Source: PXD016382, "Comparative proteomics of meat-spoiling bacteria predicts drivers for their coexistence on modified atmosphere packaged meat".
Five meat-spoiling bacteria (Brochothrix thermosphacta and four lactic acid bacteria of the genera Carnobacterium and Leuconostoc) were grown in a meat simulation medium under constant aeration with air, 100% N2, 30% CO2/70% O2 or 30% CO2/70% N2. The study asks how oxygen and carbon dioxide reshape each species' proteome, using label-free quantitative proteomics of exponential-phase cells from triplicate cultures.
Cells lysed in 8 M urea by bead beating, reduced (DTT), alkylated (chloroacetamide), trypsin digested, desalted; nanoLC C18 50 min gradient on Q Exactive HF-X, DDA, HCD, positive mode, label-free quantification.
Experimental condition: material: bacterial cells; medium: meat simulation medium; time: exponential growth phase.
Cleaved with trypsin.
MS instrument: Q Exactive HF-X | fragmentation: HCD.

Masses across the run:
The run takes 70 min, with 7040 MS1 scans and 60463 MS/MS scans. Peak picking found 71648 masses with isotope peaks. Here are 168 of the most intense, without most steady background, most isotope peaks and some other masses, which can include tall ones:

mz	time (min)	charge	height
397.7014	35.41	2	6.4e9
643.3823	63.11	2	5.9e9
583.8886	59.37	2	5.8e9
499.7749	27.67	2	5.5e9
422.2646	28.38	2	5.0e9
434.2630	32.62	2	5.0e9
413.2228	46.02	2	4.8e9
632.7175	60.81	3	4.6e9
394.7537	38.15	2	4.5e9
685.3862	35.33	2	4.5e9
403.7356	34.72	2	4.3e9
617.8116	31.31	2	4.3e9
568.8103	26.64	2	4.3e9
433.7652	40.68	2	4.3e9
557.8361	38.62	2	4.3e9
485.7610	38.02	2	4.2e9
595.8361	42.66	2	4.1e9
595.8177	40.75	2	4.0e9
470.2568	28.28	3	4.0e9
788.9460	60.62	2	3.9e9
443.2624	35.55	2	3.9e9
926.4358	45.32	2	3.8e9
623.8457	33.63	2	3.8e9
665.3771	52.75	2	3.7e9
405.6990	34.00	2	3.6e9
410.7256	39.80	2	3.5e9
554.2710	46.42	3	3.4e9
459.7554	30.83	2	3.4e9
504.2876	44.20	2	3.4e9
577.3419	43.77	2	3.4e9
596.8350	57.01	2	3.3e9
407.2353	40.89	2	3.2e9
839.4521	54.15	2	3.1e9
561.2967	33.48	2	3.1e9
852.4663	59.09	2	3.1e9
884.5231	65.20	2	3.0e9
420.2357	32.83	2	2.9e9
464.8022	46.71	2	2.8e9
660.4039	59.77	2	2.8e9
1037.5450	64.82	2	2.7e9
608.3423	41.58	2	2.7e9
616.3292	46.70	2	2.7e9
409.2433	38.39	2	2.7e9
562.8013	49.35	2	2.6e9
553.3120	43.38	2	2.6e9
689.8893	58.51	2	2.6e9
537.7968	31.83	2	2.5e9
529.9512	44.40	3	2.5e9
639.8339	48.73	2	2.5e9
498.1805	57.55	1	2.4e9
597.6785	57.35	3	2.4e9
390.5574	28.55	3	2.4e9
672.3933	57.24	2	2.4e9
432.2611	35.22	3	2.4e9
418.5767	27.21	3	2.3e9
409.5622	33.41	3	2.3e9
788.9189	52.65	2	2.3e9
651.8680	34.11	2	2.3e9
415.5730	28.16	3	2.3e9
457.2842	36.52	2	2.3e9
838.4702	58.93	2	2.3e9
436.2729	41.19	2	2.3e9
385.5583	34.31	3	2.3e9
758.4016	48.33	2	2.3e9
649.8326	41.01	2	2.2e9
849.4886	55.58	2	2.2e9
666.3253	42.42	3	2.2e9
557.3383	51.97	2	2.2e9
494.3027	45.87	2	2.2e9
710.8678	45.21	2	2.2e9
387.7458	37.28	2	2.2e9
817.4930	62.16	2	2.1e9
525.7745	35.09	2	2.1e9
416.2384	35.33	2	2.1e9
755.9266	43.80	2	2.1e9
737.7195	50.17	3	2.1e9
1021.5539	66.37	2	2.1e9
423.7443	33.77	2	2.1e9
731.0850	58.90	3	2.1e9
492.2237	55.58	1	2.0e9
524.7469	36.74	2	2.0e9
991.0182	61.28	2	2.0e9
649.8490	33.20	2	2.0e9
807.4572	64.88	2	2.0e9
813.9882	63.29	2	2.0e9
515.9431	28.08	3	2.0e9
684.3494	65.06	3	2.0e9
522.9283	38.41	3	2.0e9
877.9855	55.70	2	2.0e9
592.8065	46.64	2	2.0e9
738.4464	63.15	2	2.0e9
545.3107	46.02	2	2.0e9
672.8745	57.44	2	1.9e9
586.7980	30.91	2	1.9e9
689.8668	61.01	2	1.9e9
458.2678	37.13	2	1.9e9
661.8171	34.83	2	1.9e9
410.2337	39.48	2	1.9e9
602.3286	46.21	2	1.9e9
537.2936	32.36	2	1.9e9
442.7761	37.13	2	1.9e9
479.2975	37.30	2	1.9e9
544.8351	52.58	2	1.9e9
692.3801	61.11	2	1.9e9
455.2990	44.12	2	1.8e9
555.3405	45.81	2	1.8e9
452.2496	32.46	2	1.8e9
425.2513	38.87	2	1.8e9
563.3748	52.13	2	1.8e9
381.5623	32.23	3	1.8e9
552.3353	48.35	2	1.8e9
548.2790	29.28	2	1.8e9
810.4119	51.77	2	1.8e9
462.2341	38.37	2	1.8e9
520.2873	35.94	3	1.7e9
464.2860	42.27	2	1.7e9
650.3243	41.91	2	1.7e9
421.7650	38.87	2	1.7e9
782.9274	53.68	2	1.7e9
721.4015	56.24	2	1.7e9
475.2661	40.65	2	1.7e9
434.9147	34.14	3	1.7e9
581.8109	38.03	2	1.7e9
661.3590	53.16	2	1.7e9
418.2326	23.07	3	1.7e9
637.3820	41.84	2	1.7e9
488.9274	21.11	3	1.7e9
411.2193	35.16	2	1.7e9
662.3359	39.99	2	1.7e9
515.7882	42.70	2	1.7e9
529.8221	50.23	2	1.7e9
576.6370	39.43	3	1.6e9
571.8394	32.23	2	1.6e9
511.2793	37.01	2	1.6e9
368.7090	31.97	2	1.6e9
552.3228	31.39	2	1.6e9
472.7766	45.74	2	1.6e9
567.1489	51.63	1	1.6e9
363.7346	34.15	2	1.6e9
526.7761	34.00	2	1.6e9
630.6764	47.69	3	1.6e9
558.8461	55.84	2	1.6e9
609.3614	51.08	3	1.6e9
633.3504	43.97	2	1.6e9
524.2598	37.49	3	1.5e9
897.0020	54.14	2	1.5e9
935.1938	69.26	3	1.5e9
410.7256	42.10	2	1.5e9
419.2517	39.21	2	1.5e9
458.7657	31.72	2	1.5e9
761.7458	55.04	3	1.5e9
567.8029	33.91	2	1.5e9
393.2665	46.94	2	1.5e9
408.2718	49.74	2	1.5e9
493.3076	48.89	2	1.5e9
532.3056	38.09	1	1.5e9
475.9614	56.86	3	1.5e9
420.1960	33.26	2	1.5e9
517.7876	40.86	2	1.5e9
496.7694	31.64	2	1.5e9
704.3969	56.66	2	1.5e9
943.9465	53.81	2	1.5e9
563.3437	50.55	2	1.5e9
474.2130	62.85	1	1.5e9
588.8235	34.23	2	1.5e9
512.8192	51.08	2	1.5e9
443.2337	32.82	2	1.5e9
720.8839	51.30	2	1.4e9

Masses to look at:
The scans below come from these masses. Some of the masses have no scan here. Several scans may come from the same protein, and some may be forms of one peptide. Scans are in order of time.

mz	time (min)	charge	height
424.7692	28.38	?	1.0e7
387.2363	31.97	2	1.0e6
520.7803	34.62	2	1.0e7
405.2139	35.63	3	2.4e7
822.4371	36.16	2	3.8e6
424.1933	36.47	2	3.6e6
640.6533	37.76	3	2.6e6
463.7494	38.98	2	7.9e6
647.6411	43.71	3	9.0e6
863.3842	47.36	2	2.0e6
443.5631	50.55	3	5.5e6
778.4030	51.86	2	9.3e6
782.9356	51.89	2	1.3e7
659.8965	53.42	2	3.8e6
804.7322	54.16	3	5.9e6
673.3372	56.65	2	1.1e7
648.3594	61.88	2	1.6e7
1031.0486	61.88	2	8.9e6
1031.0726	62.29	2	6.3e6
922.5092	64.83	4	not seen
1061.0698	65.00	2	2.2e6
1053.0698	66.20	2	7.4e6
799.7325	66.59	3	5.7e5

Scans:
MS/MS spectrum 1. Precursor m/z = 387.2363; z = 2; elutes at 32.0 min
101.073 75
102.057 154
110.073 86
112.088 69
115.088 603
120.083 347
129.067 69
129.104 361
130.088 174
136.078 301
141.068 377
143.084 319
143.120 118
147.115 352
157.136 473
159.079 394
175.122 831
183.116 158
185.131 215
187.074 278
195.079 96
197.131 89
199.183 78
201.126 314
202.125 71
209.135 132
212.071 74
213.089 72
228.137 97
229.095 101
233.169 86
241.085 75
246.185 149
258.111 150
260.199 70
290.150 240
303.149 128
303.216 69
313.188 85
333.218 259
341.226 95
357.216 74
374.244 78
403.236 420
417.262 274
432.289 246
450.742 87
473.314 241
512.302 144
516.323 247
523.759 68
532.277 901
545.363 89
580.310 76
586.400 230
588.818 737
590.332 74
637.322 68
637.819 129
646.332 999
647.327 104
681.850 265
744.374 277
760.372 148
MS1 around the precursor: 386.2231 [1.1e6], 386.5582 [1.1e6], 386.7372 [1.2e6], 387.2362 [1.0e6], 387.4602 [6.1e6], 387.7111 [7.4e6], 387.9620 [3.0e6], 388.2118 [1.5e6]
Interpretation: NNLVSVK 90%
From: ROK family protein (CNY62_04645, A0A291KEU7)
What each peak is: y_1-H2O = 129.104 | y_1 = 147.115 | y_3 = 333.218 | y_4 = 432.289 | y_1-NH3 = 130.088 | y_2 = 246.185 | b_2 = 229.095 | b_2-NH3 = 212.071

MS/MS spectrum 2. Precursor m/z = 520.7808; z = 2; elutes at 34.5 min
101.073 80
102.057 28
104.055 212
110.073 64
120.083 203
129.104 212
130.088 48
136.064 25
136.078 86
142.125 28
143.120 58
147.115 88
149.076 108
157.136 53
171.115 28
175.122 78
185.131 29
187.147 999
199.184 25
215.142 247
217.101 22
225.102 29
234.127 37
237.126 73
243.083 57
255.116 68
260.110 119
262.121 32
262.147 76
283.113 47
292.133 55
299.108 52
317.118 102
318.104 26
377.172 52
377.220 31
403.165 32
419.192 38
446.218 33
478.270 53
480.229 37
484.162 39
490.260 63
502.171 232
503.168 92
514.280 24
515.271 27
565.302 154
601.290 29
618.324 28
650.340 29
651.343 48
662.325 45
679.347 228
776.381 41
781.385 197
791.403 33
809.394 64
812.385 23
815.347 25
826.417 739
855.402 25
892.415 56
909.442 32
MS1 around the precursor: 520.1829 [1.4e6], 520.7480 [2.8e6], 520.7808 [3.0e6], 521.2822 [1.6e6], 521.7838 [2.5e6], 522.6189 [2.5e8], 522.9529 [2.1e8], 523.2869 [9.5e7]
Interpretation: TIFNSTTTR 99%
From: MFS transporter (CNY62_03020, A0A1D2LY88)
What each peak is: a_2 = 187.147 | y_7 = 826.417 | b_2 = 215.142 | y_6 = 679.347 | F immonium = 120.083 | y_5 = 565.302 | y_1 = 175.122 | y_7-NH3 = 809.394 | y_4 = 478.270 | y_6-NH3 = 662.325 | internal-FN-CO = 234.127 | internal-FN = 262.121 | y_3 = 377.220

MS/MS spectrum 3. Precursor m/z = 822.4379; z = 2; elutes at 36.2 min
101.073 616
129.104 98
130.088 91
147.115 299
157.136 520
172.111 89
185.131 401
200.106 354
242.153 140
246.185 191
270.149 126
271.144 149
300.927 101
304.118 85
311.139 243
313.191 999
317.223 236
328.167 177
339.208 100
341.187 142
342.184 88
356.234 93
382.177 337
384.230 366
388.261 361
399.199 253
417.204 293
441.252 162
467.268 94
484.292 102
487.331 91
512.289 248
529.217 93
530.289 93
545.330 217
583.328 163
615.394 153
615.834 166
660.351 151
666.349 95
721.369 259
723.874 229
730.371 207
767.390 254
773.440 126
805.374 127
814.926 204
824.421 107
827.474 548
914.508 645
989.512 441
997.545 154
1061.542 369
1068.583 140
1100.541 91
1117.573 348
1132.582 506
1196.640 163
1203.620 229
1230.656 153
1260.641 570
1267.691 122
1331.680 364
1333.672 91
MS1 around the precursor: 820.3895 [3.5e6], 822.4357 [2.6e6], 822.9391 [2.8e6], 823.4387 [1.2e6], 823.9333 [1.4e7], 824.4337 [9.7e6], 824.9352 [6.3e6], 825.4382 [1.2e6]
Interpretation: AIQAGAAM(+15.99)SPDQVAAVK 99%
From: MFS transporter (BTBSAS_140047, A0A1D2LPV2)
What each peak is: b_3 = 313.191 | y_9 = 914.508 | Q immonium = 101.073 | y_13 = 1260.641 | y_8 = 827.474 | a_2 = 157.136 | y_11 = 1132.582 | b_2 = 185.131 | y_10 = 1061.542 | b_4 = 384.230 | y_14 = 1331.680 | y_4 = 388.261 | internal-QA = 200.106 | y_1 = 147.115 | y_15-H2O++ = 721.369 | b_6 = 512.289 | y_3 = 317.223 | y_12 = 1203.620 | y_15++ = 730.371 | y_2 = 246.185 | internal-QAGA = 328.167 | y_13-CH4SO = 1196.640 | b_7 = 583.328 | b_5 = 441.252 | y_10-CH4SO = 997.545 | y_6 = 615.394 | internal-AGAA = 271.144 | y_11-CH4SO = 1068.583 | internal-IQ = 242.153 | a_6 = 484.292 | y_1-H2O = 129.104 | y_14++ = 666.349 | a_4 = 356.234 | y_5 = 487.331 | y_1-NH3 = 130.088 | internal-QA-CO = 172.111

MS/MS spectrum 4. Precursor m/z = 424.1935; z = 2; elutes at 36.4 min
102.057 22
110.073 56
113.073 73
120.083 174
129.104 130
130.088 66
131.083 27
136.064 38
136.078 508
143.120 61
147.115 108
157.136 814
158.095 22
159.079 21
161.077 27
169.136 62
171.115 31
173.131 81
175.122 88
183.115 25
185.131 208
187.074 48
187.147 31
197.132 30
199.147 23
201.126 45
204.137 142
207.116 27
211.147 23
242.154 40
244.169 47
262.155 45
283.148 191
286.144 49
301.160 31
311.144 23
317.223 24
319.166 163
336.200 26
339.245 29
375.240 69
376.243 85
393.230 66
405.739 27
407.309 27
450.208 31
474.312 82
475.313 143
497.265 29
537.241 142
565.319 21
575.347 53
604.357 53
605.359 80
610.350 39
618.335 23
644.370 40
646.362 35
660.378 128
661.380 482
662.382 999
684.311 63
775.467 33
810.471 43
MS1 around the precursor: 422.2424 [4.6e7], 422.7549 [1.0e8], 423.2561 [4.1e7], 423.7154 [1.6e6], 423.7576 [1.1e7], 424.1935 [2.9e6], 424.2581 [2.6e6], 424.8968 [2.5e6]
Interpretation: YFSMN(+0.98)GK 95%
From: MurR/RpiR family transcriptional regulator (BTBSAS_20054, A0A1D2K6E9)
What each peak is: Y immonium = 136.078 | a_2 = 283.148 | F immonium = 120.083 | y_3 = 319.166 | y_5 = 537.241 | y_2 = 204.137 | y_1-H2O = 129.104 | y_1 = 147.115 | y_1-NH3 = 130.088 | y_6 = 684.311 | y_4 = 450.208 | b_2 = 311.144

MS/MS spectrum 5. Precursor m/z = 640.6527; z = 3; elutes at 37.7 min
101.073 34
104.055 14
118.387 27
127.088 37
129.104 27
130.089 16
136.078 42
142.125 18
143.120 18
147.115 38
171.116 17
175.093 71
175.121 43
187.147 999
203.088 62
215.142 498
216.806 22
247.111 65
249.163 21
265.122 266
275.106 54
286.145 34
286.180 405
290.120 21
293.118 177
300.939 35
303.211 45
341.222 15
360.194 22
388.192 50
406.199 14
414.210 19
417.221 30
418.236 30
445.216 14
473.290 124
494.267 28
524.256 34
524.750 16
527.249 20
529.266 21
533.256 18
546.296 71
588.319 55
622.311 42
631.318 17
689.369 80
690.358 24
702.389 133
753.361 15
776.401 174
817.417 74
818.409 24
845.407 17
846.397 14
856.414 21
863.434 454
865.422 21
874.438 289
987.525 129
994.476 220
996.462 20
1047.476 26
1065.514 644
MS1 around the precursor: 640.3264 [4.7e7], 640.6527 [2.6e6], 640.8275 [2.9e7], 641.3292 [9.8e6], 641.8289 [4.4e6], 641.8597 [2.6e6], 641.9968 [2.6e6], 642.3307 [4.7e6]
Interpretation: unknown

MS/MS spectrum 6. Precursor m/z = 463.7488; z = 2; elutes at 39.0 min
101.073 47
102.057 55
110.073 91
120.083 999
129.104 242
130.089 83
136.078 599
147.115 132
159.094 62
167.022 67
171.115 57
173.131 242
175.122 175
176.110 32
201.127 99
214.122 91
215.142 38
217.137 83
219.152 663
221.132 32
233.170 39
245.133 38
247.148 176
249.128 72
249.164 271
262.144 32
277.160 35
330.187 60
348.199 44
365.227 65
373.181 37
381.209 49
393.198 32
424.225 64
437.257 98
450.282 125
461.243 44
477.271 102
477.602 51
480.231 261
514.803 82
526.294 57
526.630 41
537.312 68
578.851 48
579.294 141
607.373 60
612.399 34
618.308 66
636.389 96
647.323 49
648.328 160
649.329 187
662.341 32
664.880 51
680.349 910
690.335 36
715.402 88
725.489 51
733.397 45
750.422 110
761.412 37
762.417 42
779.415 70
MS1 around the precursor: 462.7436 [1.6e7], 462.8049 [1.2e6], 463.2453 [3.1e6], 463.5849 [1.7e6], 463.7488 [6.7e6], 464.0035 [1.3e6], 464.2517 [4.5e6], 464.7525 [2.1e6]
Interpretation: FVTVSSMR 99%
From: RNA-binding protein (CNY62_02150, A0A1D2L7J5)
What each peak is: F immonium = 120.083 | y_6 = 680.349 | a_2 = 219.152 | y_4 = 480.231 | internal-VT-CO = 173.131 | b_2 = 247.148 | y_1 = 175.122 | y_5 = 579.294 | internal-VT = 201.127 | y_7 = 779.415 | b_3-H2O = 330.187 | y_7-H2O++ = 381.209 | b_3 = 348.199 | y_7-H2O = 761.412 | y_6-H2O = 662.341 | y_3 = 393.198

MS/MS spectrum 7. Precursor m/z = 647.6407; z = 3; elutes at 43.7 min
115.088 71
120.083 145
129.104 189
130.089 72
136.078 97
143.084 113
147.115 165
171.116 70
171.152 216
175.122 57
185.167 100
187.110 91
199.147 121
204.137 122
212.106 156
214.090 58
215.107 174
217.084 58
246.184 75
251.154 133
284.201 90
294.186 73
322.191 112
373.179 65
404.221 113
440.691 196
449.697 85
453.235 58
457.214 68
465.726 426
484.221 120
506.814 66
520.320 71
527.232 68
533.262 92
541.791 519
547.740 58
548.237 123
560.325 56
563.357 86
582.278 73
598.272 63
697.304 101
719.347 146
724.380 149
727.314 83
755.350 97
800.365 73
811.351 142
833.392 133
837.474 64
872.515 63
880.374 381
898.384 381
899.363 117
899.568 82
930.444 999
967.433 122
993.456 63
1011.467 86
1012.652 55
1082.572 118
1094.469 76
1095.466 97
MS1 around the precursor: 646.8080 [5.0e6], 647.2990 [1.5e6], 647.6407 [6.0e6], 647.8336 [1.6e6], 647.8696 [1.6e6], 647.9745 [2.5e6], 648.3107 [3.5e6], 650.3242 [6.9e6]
Interpretation: LHAMEDNSLPNWEAEGK 99%
From: Thiol reductant ABC exporter subunit CydC (cydC, A0A1D2M062)
What each peak is: y_8 = 930.444 | y_8++ = 465.726 | b_8-H2O = 880.374 | b_8 = 898.384 | b_8-H2O++ = 440.691 | y_1-H2O = 129.104 | y_1 = 147.115 | internal-PN = 212.106 | y_6 = 719.347 | b_7 = 811.351 | b_2 = 251.154 | y_7 = 833.392 | y_2 = 204.137 | y_4 = 404.221 | b_3 = 322.191 | b_6 = 697.304 | y_5 = 533.262 | y_2-NH3 = 187.110 | b_9 = 1011.467 | b_8++ = 449.697 | internal-PNWEAE = 727.314 | b_5 = 582.278 | y_1-NH3 = 130.089 | y_8-NH3++ = 457.214 | internal-PNWE = 527.232 | internal-PNWEA = 598.272 | b_9-H2O = 993.456 | b_4 = 453.235

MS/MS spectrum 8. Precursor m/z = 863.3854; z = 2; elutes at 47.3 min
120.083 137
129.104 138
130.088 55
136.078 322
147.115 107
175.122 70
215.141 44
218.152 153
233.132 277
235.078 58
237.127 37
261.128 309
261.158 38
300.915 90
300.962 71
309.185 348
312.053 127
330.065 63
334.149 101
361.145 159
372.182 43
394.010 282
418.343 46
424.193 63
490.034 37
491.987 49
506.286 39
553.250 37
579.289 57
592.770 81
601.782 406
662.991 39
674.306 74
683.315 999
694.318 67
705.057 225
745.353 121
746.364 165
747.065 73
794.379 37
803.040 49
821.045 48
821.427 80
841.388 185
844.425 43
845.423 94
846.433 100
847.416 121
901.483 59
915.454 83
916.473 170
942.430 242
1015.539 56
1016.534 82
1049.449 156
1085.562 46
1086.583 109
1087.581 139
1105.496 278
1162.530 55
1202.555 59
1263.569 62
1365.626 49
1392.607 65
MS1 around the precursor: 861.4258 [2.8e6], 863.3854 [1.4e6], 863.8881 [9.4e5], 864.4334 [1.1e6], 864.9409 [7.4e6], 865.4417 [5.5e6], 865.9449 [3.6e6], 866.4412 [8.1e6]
Interpretation: M(+15.99)SVETISYYMSNER 90%
From: MurR/RpiR family transcriptional regulator (BTBSAS_20054, A0A1D2K6E9)
What each peak is: Y immonium = 136.078 | y_12++ = 746.364 | y_8 = 1049.449 | b_3 = 334.149 | y_1 = 175.122 | y_11 = 1392.607 | y_10 = 1263.569 | b_2 = 235.078 | y_9 = 1162.530

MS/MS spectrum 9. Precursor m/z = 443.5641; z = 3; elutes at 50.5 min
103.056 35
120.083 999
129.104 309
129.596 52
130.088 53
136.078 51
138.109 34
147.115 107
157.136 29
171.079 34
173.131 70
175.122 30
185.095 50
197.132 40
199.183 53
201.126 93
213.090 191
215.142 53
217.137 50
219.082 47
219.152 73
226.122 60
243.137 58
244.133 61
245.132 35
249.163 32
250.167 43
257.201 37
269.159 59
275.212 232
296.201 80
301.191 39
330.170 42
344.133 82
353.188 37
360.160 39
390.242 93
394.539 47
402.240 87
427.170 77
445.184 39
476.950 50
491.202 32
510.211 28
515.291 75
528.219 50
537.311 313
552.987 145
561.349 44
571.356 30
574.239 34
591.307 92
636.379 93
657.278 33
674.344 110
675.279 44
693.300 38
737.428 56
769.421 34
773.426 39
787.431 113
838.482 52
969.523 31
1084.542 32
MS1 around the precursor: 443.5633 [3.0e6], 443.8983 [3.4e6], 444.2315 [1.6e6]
Interpretation: FPDMTTVFDKK 99%
From: Purine nucleoside phosphorylase (CNY62_09720, A0A1D2LDV5)
What each peak is: F immonium = 120.083 | y_4 = 537.311 | y_1-H2O = 129.104 | y_2 = 275.212 | internal-PD = 213.090 | y_1 = 147.115 | y_5 = 636.379 | internal-TV = 201.126 | y_3 = 390.242 | y_10++ = 591.307 | internal-PDM = 344.133 | internal-TV-CO = 173.131 | internal-DK = 244.133 | y_4++ = 269.159 | y_6 = 737.428 | y_1-NH3 = 130.088 | y_7 = 838.482 | y_2-NH3++ = 129.596 | internal-PD-CO = 185.095 | a_2 = 217.137 | y_10+++ = 394.539 | b_3 = 360.160 | internal-PDMT = 445.184 | b_6 = 693.300 | y_2-H2O = 257.201 | b_2 = 245.132 | y_2++ = 138.109 | b_5-H2O = 574.239 | y_9 = 1084.542 | b_4 = 491.202 | y_8 = 969.523

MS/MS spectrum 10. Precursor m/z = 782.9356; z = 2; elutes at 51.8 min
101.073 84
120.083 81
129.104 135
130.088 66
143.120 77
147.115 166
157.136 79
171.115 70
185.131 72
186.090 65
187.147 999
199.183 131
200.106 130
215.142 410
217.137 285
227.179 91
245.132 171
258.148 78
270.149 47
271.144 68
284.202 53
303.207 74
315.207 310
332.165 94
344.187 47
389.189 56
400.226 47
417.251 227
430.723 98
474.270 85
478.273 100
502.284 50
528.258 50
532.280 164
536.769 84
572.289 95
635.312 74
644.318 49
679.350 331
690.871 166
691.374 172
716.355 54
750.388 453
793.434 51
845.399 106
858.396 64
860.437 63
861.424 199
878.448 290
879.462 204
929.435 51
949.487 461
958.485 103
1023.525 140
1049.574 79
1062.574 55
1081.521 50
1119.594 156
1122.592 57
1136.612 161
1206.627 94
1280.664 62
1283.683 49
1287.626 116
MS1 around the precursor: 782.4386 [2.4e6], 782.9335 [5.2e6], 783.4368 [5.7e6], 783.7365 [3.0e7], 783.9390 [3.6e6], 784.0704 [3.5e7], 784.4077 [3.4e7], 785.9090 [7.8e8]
Interpretation: LAPFSGISTNVYPAK 99%
From: ROK family protein (CNY62_04645, A0A291KEU7)
What each peak is: y_3 = 315.207 | y_8 = 879.462 | y_13++ isotope = 691.374 | y_1 = 147.115 | y_13++ = 690.871 | y_11 = 1136.612 | y_11-NH3 = 1119.594 | y_1-H2O = 129.104 | y_4 = 478.273 | F immonium = 120.083 | a_2 = 157.136 | y_10 = 1049.574 | b_2 = 185.131 | y_1-NH3 = 130.088 | y_12 = 1283.683

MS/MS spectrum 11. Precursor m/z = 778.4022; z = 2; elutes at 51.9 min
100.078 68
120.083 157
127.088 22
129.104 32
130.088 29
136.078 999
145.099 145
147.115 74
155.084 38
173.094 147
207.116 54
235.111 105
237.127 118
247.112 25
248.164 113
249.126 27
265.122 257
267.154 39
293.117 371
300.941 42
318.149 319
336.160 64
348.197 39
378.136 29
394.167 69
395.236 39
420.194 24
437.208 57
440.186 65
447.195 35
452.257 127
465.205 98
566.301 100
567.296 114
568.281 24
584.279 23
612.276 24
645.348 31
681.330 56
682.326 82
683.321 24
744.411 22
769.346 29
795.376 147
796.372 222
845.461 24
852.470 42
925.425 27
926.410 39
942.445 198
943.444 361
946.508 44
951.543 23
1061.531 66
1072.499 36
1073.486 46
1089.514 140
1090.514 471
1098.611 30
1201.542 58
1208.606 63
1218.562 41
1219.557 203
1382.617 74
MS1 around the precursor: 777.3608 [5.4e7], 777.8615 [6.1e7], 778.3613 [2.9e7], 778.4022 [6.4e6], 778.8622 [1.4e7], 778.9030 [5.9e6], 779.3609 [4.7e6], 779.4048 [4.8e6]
Interpretation: AYLFDTTVENNIR 99%
From: Thiol reductant ABC exporter subunit CydC (cydC, A0A1D2M062)
What each peak is: Y immonium = 136.078 | F immonium = 120.083 | b_2 = 235.111 | y_9 = 1061.531 | y_10 = 1208.606 | a_2 = 207.116 | y_8 = 946.508 | b_3 = 348.197 | y_7 = 845.461 | y_6 = 744.411
Likely co-fragmented peptide: ATYEFFNDNGFTK (2+), giving y_1 = 147.115 | b_2 = 173.094 | y_2 = 248.164 | b_3 = 336.160 | y_3 = 395.236 | y_4 = 452.257 | b_4 = 465.205 | y_5 = 566.301 | b_5 = 612.276 | y_6 = 681.330 | y_7 = 795.376 | y_8 = 942.445 | y_9 = 1089.514 | y_10 = 1218.562

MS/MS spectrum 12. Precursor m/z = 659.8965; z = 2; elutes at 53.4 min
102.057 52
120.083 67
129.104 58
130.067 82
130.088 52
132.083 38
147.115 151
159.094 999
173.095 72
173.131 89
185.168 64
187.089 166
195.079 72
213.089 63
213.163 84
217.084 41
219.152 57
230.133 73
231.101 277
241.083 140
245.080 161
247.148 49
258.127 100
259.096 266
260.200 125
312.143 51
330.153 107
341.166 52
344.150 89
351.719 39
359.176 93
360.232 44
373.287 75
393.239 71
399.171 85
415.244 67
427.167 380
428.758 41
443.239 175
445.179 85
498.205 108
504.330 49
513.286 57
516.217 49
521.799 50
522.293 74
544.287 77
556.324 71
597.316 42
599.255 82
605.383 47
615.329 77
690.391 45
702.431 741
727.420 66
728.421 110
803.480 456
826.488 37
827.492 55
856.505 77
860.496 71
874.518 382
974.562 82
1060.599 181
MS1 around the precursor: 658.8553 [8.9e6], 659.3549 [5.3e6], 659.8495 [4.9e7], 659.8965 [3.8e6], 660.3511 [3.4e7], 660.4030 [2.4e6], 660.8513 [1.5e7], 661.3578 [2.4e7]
Interpretation: IVFVGIGTSGAIGK 90%
From: MurR/RpiR family transcriptional regulator (BTBSAS_20054, A0A1D2K6E9)
What each peak is: y_9 = 803.480 | b_9 = 874.518 | y_1 = 147.115 | b_2 = 213.163 | b_9-H2O = 856.505 | y_9-H2O++ = 393.239 | y_10 = 860.496 | F immonium = 120.083 | a_2 = 185.168 | y_1-H2O = 129.104 | y_1-NH3 = 130.088 | y_8 = 690.391 | b_3 = 360.232
Likely co-fragmented peptide: EEWATPTMIIK (2+), giving b_2 = 259.096 | y_2 = 260.200 | y_3 = 373.287 | b_3 = 445.179 | y_4 = 504.330 | b_4 = 516.217 | y_6 = 702.431 | y_9 = 1060.599

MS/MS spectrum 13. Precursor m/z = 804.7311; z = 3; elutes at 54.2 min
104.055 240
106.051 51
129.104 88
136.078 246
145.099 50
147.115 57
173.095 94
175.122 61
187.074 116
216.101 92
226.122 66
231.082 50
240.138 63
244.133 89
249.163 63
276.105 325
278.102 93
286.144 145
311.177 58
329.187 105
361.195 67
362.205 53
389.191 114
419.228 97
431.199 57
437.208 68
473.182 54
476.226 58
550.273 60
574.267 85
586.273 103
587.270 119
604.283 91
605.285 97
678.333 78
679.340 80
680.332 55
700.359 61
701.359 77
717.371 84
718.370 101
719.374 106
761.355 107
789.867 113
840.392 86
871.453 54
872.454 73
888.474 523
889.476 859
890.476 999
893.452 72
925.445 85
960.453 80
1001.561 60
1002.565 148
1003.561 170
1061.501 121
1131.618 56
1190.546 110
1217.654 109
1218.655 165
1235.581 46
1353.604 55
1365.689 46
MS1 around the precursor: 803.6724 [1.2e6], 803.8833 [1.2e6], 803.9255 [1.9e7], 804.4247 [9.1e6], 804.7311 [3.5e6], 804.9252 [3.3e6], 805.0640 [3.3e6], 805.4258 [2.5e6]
Interpretation: EGVYLGLTGPAYETGSEIHMMR with an M+1 precursor 99%
From: Purine nucleoside phosphorylase (CNY62_09720, A0A1D2LDV5)
What each peak is: b_9 = 890.476 | Y immonium = 136.078 | M immonium = 104.055 | b_3 = 286.144 | y_9 = 1061.501 | b_2 = 187.074 | internal-GPAY = 389.191 | y_14++ = 789.867 | y_10 = 1190.546 | y_13++ = 761.355 | internal-GLTG = 329.187 | y_15++ = 840.392 | y_17++ = 925.445 | y_4 = 574.267 | y_8 = 960.453 | y_3 = 437.208 | internal-GPA = 226.122 | y_1 = 175.122 | b_4-H2O = 431.199 | y_11 = 1353.604

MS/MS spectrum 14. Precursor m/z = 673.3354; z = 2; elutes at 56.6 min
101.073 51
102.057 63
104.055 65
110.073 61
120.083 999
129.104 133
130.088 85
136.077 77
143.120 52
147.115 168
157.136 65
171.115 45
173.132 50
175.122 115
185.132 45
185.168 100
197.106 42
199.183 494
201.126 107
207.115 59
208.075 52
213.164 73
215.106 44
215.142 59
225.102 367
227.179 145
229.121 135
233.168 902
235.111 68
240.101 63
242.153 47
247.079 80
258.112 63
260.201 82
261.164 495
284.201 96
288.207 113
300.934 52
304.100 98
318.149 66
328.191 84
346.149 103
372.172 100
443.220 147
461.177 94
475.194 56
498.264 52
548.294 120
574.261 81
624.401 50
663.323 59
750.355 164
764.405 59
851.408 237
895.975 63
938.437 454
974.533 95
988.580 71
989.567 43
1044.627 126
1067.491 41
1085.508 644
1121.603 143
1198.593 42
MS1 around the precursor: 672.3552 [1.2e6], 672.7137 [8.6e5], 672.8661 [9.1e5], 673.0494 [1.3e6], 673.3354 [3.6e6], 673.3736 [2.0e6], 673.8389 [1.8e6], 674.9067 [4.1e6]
Interpretation: FLFSTSDMELR 99%
From: ROK family protein (CNY62_04645, A0A291KEU7)
What each peak is: F immonium = 120.083 | a_2 = 233.168 | y_9 = 1085.508 | b_2 = 261.164 | y_8 = 938.437 | y_7 = 851.408 | y_6 = 750.355 | y_4 = 548.294 | y_1 = 175.122 | y_2 = 288.207 | internal-DM = 247.079 | internal-FS = 235.111 | M immonium = 104.055 | E immonium = 102.057 | y_5 = 663.323 | internal-FS-CO = 207.115 | y_10 = 1198.593 | y_9-H2O = 1067.491

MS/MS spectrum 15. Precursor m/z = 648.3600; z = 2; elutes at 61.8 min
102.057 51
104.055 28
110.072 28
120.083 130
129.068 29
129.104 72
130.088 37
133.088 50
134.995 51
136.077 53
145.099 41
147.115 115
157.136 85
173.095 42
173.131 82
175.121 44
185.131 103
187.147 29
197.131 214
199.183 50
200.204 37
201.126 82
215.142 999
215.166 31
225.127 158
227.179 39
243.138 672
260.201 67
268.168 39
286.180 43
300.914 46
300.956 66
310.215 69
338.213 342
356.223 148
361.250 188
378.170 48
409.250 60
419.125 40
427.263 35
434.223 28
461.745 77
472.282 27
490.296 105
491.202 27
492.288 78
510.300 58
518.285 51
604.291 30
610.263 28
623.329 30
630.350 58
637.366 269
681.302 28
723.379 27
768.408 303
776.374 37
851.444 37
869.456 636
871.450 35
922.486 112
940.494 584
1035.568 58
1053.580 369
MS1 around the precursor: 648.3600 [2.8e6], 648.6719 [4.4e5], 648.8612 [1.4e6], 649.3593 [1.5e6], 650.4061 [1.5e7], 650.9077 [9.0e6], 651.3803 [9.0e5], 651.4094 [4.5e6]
Interpretation: ELLATMFETLK 99%
From: Thiol reductant ABC exporter subunit CydC (cydC, A0A1D2M062)
What each peak is: a_2 = 215.142 | b_2 = 243.138 | y_7 = 869.456 | y_8 = 940.494 | y_9 = 1053.580 | b_3-H2O = 338.213 | y_6 = 768.408 | y_5 = 637.366 | y_3 = 361.250 | b_2-H2O = 225.127 | b_3 = 356.223 | F immonium = 120.083 | y_1 = 147.115 | y_8-H2O = 922.486 | y_4 = 490.296 | internal-LA = 185.131 | internal-LA-CO = 157.136 | y_8-H2O++ = 461.745 | y_1-H2O = 129.104 | y_2 = 260.201 | b_4-H2O = 409.250 | y_9-H2O = 1035.568 | b_5-H2O = 510.300 | y_9-H2O++ = 518.285 | a_1 = 102.057 | internal-LL-CO = 199.183 | internal-FET = 378.170 | internal-LAT = 286.180 | internal-AT = 173.095 | internal-AT-CO = 145.099 | internal-LAT-H2O = 268.168 | internal-LL = 227.179 | y_1-NH3 = 130.088 | y_7-H2O = 851.444 | b_4 = 427.263 | M immonium = 104.055 | y_4-H2O = 472.282

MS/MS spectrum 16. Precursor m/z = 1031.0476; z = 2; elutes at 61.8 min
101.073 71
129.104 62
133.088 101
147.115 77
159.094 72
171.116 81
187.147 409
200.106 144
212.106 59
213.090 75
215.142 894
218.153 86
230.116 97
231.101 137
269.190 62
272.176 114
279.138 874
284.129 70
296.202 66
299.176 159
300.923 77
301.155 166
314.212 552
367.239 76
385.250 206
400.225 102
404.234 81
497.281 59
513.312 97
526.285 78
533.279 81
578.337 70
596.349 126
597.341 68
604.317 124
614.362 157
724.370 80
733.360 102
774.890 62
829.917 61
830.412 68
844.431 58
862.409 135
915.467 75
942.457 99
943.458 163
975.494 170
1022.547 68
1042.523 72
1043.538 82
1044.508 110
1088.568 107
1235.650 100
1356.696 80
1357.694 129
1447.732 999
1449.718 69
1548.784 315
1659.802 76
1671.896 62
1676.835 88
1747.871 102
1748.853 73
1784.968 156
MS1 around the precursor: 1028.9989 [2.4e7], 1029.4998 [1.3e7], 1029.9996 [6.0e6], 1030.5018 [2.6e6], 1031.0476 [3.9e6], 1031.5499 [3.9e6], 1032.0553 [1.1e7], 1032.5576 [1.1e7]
Interpretation: TLVAQTPDFLLEEAEWAK 99%
From: RNA-binding protein (CNY62_02150, A0A1D2L7J5)
What each peak is: y_12 = 1447.732 | b_2 = 215.142 | b_3 = 314.212 | a_2 = 187.147 | y_13 = 1548.784 | b_4 = 385.250 | y_8 = 975.494 | internal-AQT = 301.155 | internal-VAQ = 299.176 | b_6 = 614.362 | internal-AQ = 200.106 | y_7 = 862.409 | b_6-H2O = 596.349 | y_5 = 604.317 | y_9 = 1088.568 | y_15 = 1747.871 | internal-VAQT = 400.225 | y_6 = 733.360 | y_10 = 1235.650 | b_5 = 513.312 | internal-QT = 230.116 | y_14 = 1676.835 | y_2 = 218.153 | y_3 = 404.234 | internal-VA = 171.116 | y_4 = 533.279 | y_12++ = 724.370 | y_1 = 147.115 | y_14-NH3 = 1659.802 | b_4-H2O = 367.239 | internal-PD = 213.090 | y_16-NH3++ = 915.467 | W immonium = 159.094 | Q immonium = 101.073 | b_6-NH3 = 597.341 | y_14-NH3++ = 830.412 | b_3-H2O = 296.202 | y_1-H2O = 129.104 | y_13++ = 774.890 | y_14-H2O++ = 829.917 | internal-QT-H2O = 212.106

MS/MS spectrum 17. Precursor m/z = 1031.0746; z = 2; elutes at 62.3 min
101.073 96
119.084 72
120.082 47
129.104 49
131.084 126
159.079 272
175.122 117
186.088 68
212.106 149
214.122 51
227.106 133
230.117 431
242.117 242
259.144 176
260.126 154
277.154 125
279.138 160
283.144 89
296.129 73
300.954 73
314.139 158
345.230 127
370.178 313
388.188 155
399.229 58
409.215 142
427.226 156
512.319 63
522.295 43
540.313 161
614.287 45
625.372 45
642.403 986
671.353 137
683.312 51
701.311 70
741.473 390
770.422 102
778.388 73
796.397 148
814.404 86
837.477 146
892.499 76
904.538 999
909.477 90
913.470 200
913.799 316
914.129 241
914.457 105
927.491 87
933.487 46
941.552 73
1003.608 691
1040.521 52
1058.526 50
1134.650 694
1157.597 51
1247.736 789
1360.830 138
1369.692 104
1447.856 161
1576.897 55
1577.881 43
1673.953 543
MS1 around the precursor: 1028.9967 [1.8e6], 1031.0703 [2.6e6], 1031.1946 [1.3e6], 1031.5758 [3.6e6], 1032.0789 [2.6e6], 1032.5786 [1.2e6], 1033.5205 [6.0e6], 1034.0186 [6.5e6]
Interpretation: SATQPESILMVYVPTVAVR 99%
From: Thiol reductant ABC exporter subunit CydC (cydC, A0A1D2M062)
What each peak is: y_8 = 904.538 | y_6 = 642.403 | y_11 = 1247.736 | y_10 = 1134.650 | y_9 = 1003.608 | y_15 = 1673.953 | internal-TQ = 230.117 | y_7 = 741.473 | b_4-H2O = 370.178 | b_2 = 159.079 | b_3-H2O = 242.117 | y_13 = 1447.856 | internal-PESIL = 540.313 | internal-PES = 314.139 | internal-PESI = 427.226 | b_4 = 388.188 | b_3 = 260.126 | internal-TQ-H2O = 212.106 | b_8-H2O = 796.397 | y_15++ = 837.477 | y_12 = 1360.830 | internal-PESILM = 671.353 | internal-PE = 227.106 | y_3 = 345.230 | a_2 = 131.084 | y_1 = 175.122 | Q immonium = 101.073 | b_9-H2O = 909.477 | b_9 = 927.491 | b_8 = 814.404 | y_16-H2O++ = 892.499 | internal-PES-H2O = 296.129 | y_14 = 1576.897 | b_10-H2O = 1040.521 | b_11 = 1157.597 | b_7-H2O = 683.312 | b_10 = 1058.526 | b_6 = 614.287 | y_6-NH3 = 625.372

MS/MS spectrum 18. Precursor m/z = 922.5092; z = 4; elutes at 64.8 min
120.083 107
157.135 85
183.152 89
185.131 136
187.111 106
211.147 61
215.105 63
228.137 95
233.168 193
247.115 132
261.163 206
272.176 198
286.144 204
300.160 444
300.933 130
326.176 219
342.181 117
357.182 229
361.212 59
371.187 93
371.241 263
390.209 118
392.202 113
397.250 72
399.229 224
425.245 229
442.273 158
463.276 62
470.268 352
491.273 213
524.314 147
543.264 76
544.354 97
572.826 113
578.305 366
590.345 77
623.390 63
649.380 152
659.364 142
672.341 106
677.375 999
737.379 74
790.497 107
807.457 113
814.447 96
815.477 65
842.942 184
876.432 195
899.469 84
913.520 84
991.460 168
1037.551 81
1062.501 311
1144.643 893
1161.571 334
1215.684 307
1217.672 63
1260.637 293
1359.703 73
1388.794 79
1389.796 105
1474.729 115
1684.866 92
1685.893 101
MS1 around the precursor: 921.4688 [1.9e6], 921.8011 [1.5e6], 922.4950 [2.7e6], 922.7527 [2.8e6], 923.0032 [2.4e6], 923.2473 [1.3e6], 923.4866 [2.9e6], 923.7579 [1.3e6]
Interpretation: unidentified

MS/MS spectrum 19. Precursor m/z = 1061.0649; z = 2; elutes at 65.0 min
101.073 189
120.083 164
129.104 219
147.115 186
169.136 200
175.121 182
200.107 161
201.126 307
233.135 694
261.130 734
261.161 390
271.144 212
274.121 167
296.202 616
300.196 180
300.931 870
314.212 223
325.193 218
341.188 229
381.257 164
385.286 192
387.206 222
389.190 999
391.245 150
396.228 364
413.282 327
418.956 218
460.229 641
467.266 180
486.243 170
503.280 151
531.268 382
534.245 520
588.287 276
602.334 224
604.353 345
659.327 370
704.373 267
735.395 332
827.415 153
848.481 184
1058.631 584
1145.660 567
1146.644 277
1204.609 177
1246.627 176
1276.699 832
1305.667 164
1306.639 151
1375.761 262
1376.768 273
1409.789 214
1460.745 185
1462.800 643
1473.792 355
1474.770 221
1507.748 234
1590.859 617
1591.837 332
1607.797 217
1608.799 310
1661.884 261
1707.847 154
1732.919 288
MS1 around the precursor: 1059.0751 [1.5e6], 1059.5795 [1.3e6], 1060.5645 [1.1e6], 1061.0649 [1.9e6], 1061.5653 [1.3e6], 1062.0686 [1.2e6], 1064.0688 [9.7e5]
Interpretation: M(+15.99)IQAAGASVMSPLLMNVMLK 99%
From: MFS transporter (BTBSAS_140047, A0A1D2LPV2)
What each peak is: b_3 = 389.190 | y_11 = 1276.699 | b_2 = 261.130 | a_2 = 233.135 | y_13 = 1462.800 | b_4 = 460.229 | y_15 = 1590.859 | y_9 = 1058.631 | y_10 = 1145.660 | b_5 = 531.268 | b_7 = 659.327 | b_4-CH4SO = 396.228 | y_5 = 604.353 | y_6 = 735.395 | y_17 = 1732.919 | b_6 = 588.287 | y_12 isotope = 1376.768 | y_12 = 1375.761 | y_16 = 1661.884 | y_1-H2O = 129.104 | b_3-CH4SO = 325.193 | internal-QAA = 271.144 | Q immonium = 101.073 | y_1 = 147.115 | y_7 = 848.481 | b_5-CH4SO = 467.266 | internal-QA = 200.107 | b_9-H2O = 827.415 | y_3 = 391.245

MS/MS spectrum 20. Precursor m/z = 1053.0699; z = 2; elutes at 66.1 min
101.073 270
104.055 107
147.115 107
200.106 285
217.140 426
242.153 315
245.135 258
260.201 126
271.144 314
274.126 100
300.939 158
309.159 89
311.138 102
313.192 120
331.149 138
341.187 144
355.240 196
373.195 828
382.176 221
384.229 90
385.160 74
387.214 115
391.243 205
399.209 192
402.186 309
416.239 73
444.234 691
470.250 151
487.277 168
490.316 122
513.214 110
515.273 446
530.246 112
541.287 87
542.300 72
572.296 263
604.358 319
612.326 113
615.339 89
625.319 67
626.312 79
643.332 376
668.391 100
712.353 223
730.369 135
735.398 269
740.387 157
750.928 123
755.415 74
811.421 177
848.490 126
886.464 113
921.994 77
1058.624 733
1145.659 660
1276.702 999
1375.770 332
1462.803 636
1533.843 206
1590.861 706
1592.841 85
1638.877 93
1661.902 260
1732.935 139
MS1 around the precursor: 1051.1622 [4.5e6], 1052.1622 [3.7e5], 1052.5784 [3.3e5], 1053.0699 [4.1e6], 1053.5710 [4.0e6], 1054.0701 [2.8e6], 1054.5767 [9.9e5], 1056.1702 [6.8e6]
Relative to scan 19, the neutral mass is about 15.99 Da lighter. The peaks in common include scan 19's y_9, y_10, y_11, y_12, y_13, y_15, y_16 and y_17. Moved by the same mass: scan 19's b_2 to 245.135, b_3 to 373.195, b_4 to 444.234, b_5 to 515.273, b_6 to 572.296.
Interpretation: MIQAAGASVMSPLLMNVMLK 99%
From: MFS transporter (BTBSAS_140047, A0A1D2LPV2)
What each peak is: y_11 = 1276.702 | b_3 = 373.195 | y_9 = 1058.624 | y_15 = 1590.861 | b_4 = 444.234 | y_10 = 1145.659 | y_13 = 1462.803 | b_5 = 515.273 | a_2 = 217.140 | b_7 = 643.332 | y_12 = 1375.770 | y_5 = 604.358 | internal-IQ = 242.153 | internal-QAA = 271.144 | internal-QA = 200.106 | Q immonium = 101.073 | y_6 = 735.398 | b_6 = 572.296 | y_16 = 1661.902 | b_2 = 245.135 | b_8-H2O = 712.353 | y_14 = 1533.843 | y_3 = 391.243 | b_9-H2O = 811.421 | a_5 = 487.277 | y_17 = 1732.935 | b_8 = 730.369 | y_2 = 260.201 | y_7 = 848.490 | y_4 = 490.316 | internal-IQA = 313.192 | y_1 = 147.115 | M immonium = 104.055 | internal-PLLMNV = 668.391 | internal-IQAA = 384.229 | a_7 = 615.339 | b_7-NH3 = 626.312 | y_18-H2O++ = 921.994 | a_4 = 416.239 | b_7-H2O = 625.319

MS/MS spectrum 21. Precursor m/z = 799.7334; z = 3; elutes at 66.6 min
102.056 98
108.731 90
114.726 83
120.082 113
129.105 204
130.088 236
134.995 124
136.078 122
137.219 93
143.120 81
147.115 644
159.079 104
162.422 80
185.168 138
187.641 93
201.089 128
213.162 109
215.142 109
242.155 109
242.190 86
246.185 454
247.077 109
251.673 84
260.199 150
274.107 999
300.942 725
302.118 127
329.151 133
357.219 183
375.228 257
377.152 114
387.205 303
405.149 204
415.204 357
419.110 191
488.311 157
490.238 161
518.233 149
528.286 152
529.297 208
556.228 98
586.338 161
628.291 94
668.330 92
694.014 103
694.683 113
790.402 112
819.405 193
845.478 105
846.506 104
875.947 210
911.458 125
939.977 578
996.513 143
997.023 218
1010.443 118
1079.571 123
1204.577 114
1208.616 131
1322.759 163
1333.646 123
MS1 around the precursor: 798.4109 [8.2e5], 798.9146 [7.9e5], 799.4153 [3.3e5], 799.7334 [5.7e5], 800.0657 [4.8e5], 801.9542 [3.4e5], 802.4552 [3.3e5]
Interpretation: TGDMLGALSNDIEHLQDYYLK with an M+1 precursor 99%
From: Thiol reductant ABC exporter subunit CydC (cydC, A0A1D2M062)
What each peak is: b_3 = 274.107 | y_1 = 147.115 | y_16++ = 939.977 | y_1-NH3 = 130.088 | y_17++ isotope = 997.023 | y_14++ = 875.947 | y_1-H2O = 129.105 | b_4 = 405.149 | y_13++ = 819.405 | y_4 = 586.338 | a_5 = 490.238 | y_2 = 260.199 | b_5 = 518.233 | y_17++ = 996.513 | y_9 = 1208.616 | y_15++ = 911.458 | y_8 = 1079.571 | Y immonium = 136.078 | a_4 = 377.152 | internal-LGA = 242.155 | b_2 = 159.079 | E immonium = 102.056 | b_7-H2O = 628.291 | y_2-H2O = 242.190

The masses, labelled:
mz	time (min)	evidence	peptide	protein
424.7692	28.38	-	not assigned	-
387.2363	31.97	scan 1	NNLVSVK	ROK family protein (A0A291KEU7)
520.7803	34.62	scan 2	TIFNSTTTR	MFS transporter (A0A1D2LY88)
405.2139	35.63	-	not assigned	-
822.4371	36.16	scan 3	AIQAGAAM(+15.99)SPDQVAAVK	MFS transporter (A0A1D2LPV2)
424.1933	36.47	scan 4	YFSMN(+0.98)GK	MurR/RpiR family transcriptional regulator (A0A1D2K6E9)
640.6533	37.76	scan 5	not assigned	-
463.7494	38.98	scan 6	FVTVSSMR	RNA-binding protein (A0A1D2L7J5)
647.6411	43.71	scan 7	LHAMEDNSLPNWEAEGK	cydC
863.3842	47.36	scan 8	M(+15.99)SVETISYYMSNER	MurR/RpiR family transcriptional regulator (A0A1D2K6E9)
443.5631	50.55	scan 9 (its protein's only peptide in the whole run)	FPDMTTVFDKK	Purine nucleoside phosphorylase (A0A1D2LDV5) (rests on one peptide)
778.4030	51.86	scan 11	AYLFDTTVENNIR	cydC
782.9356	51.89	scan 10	LAPFSGISTNVYPAK	ROK family protein (A0A291KEU7)
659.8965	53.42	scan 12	IVFVGIGTSGAIGK	MurR/RpiR family transcriptional regulator (A0A1D2K6E9)
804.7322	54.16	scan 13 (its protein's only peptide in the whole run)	EGVYLGLTGPAYETGSEIHMMR with an M+1 precursor	Purine nucleoside phosphorylase (A0A1D2LDV5) (rests on one peptide)
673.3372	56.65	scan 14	FLFSTSDMELR	ROK family protein (A0A291KEU7)
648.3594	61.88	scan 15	ELLATMFETLK	cydC
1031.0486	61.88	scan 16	TLVAQTPDFLLEEAEWAK	RNA-binding protein (A0A1D2L7J5)
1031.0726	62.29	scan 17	SATQPESILMVYVPTVAVR	cydC
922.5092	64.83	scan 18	not assigned	-
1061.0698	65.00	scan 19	M(+15.99)IQAAGASVMSPLLMNVMLK	MFS transporter (A0A1D2LPV2)
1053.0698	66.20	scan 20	MIQAAGASVMSPLLMNVMLK	MFS transporter (A0A1D2LPV2)
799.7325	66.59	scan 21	TGDMLGALSNDIEHLQDYYLK with an M+1 precursor	cydC

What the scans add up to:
- Scans 1, 10 and 14: 3 peptides of ROK family protein (CNY62_04645, A0A291KEU7). These scans cover residues 58-64, 212-222 and 364-378 of its 399 residues.
- Scans 3, 19 and 20: 2 peptides of MFS transporter (BTBSAS_140047, A0A1D2LPV2). These scans cover residues 109-128 and 436-452 of its 493 residues.
- Scans 4, 8 and 12: 3 peptides of MurR/RpiR family transcriptional regulator (BTBSAS_20054, A0A1D2K6E9). These scans cover residues 115-128, 133-139 and 201-214 of its 241 residues.
- Scans 6 and 16: 2 peptides of RNA-binding protein (CNY62_02150, A0A1D2L7J5). These scans cover residues 48-65 and 176-183 of its 257 residues.
- Scans 7, 11, 15, 17 and 21: 5 peptides of Thiol reductant ABC exporter subunit CydC (cydC, A0A1D2M062). These scans cover residues 46-64, 113-133, 311-327, 424-436 and 515-525 of its 584 residues.
- Scans 9 and 13: 2 peptides of Purine nucleoside phosphorylase (CNY62_09720, A0A1D2LDV5). These scans cover residues 151-161 and 180-201 of its 271 residues.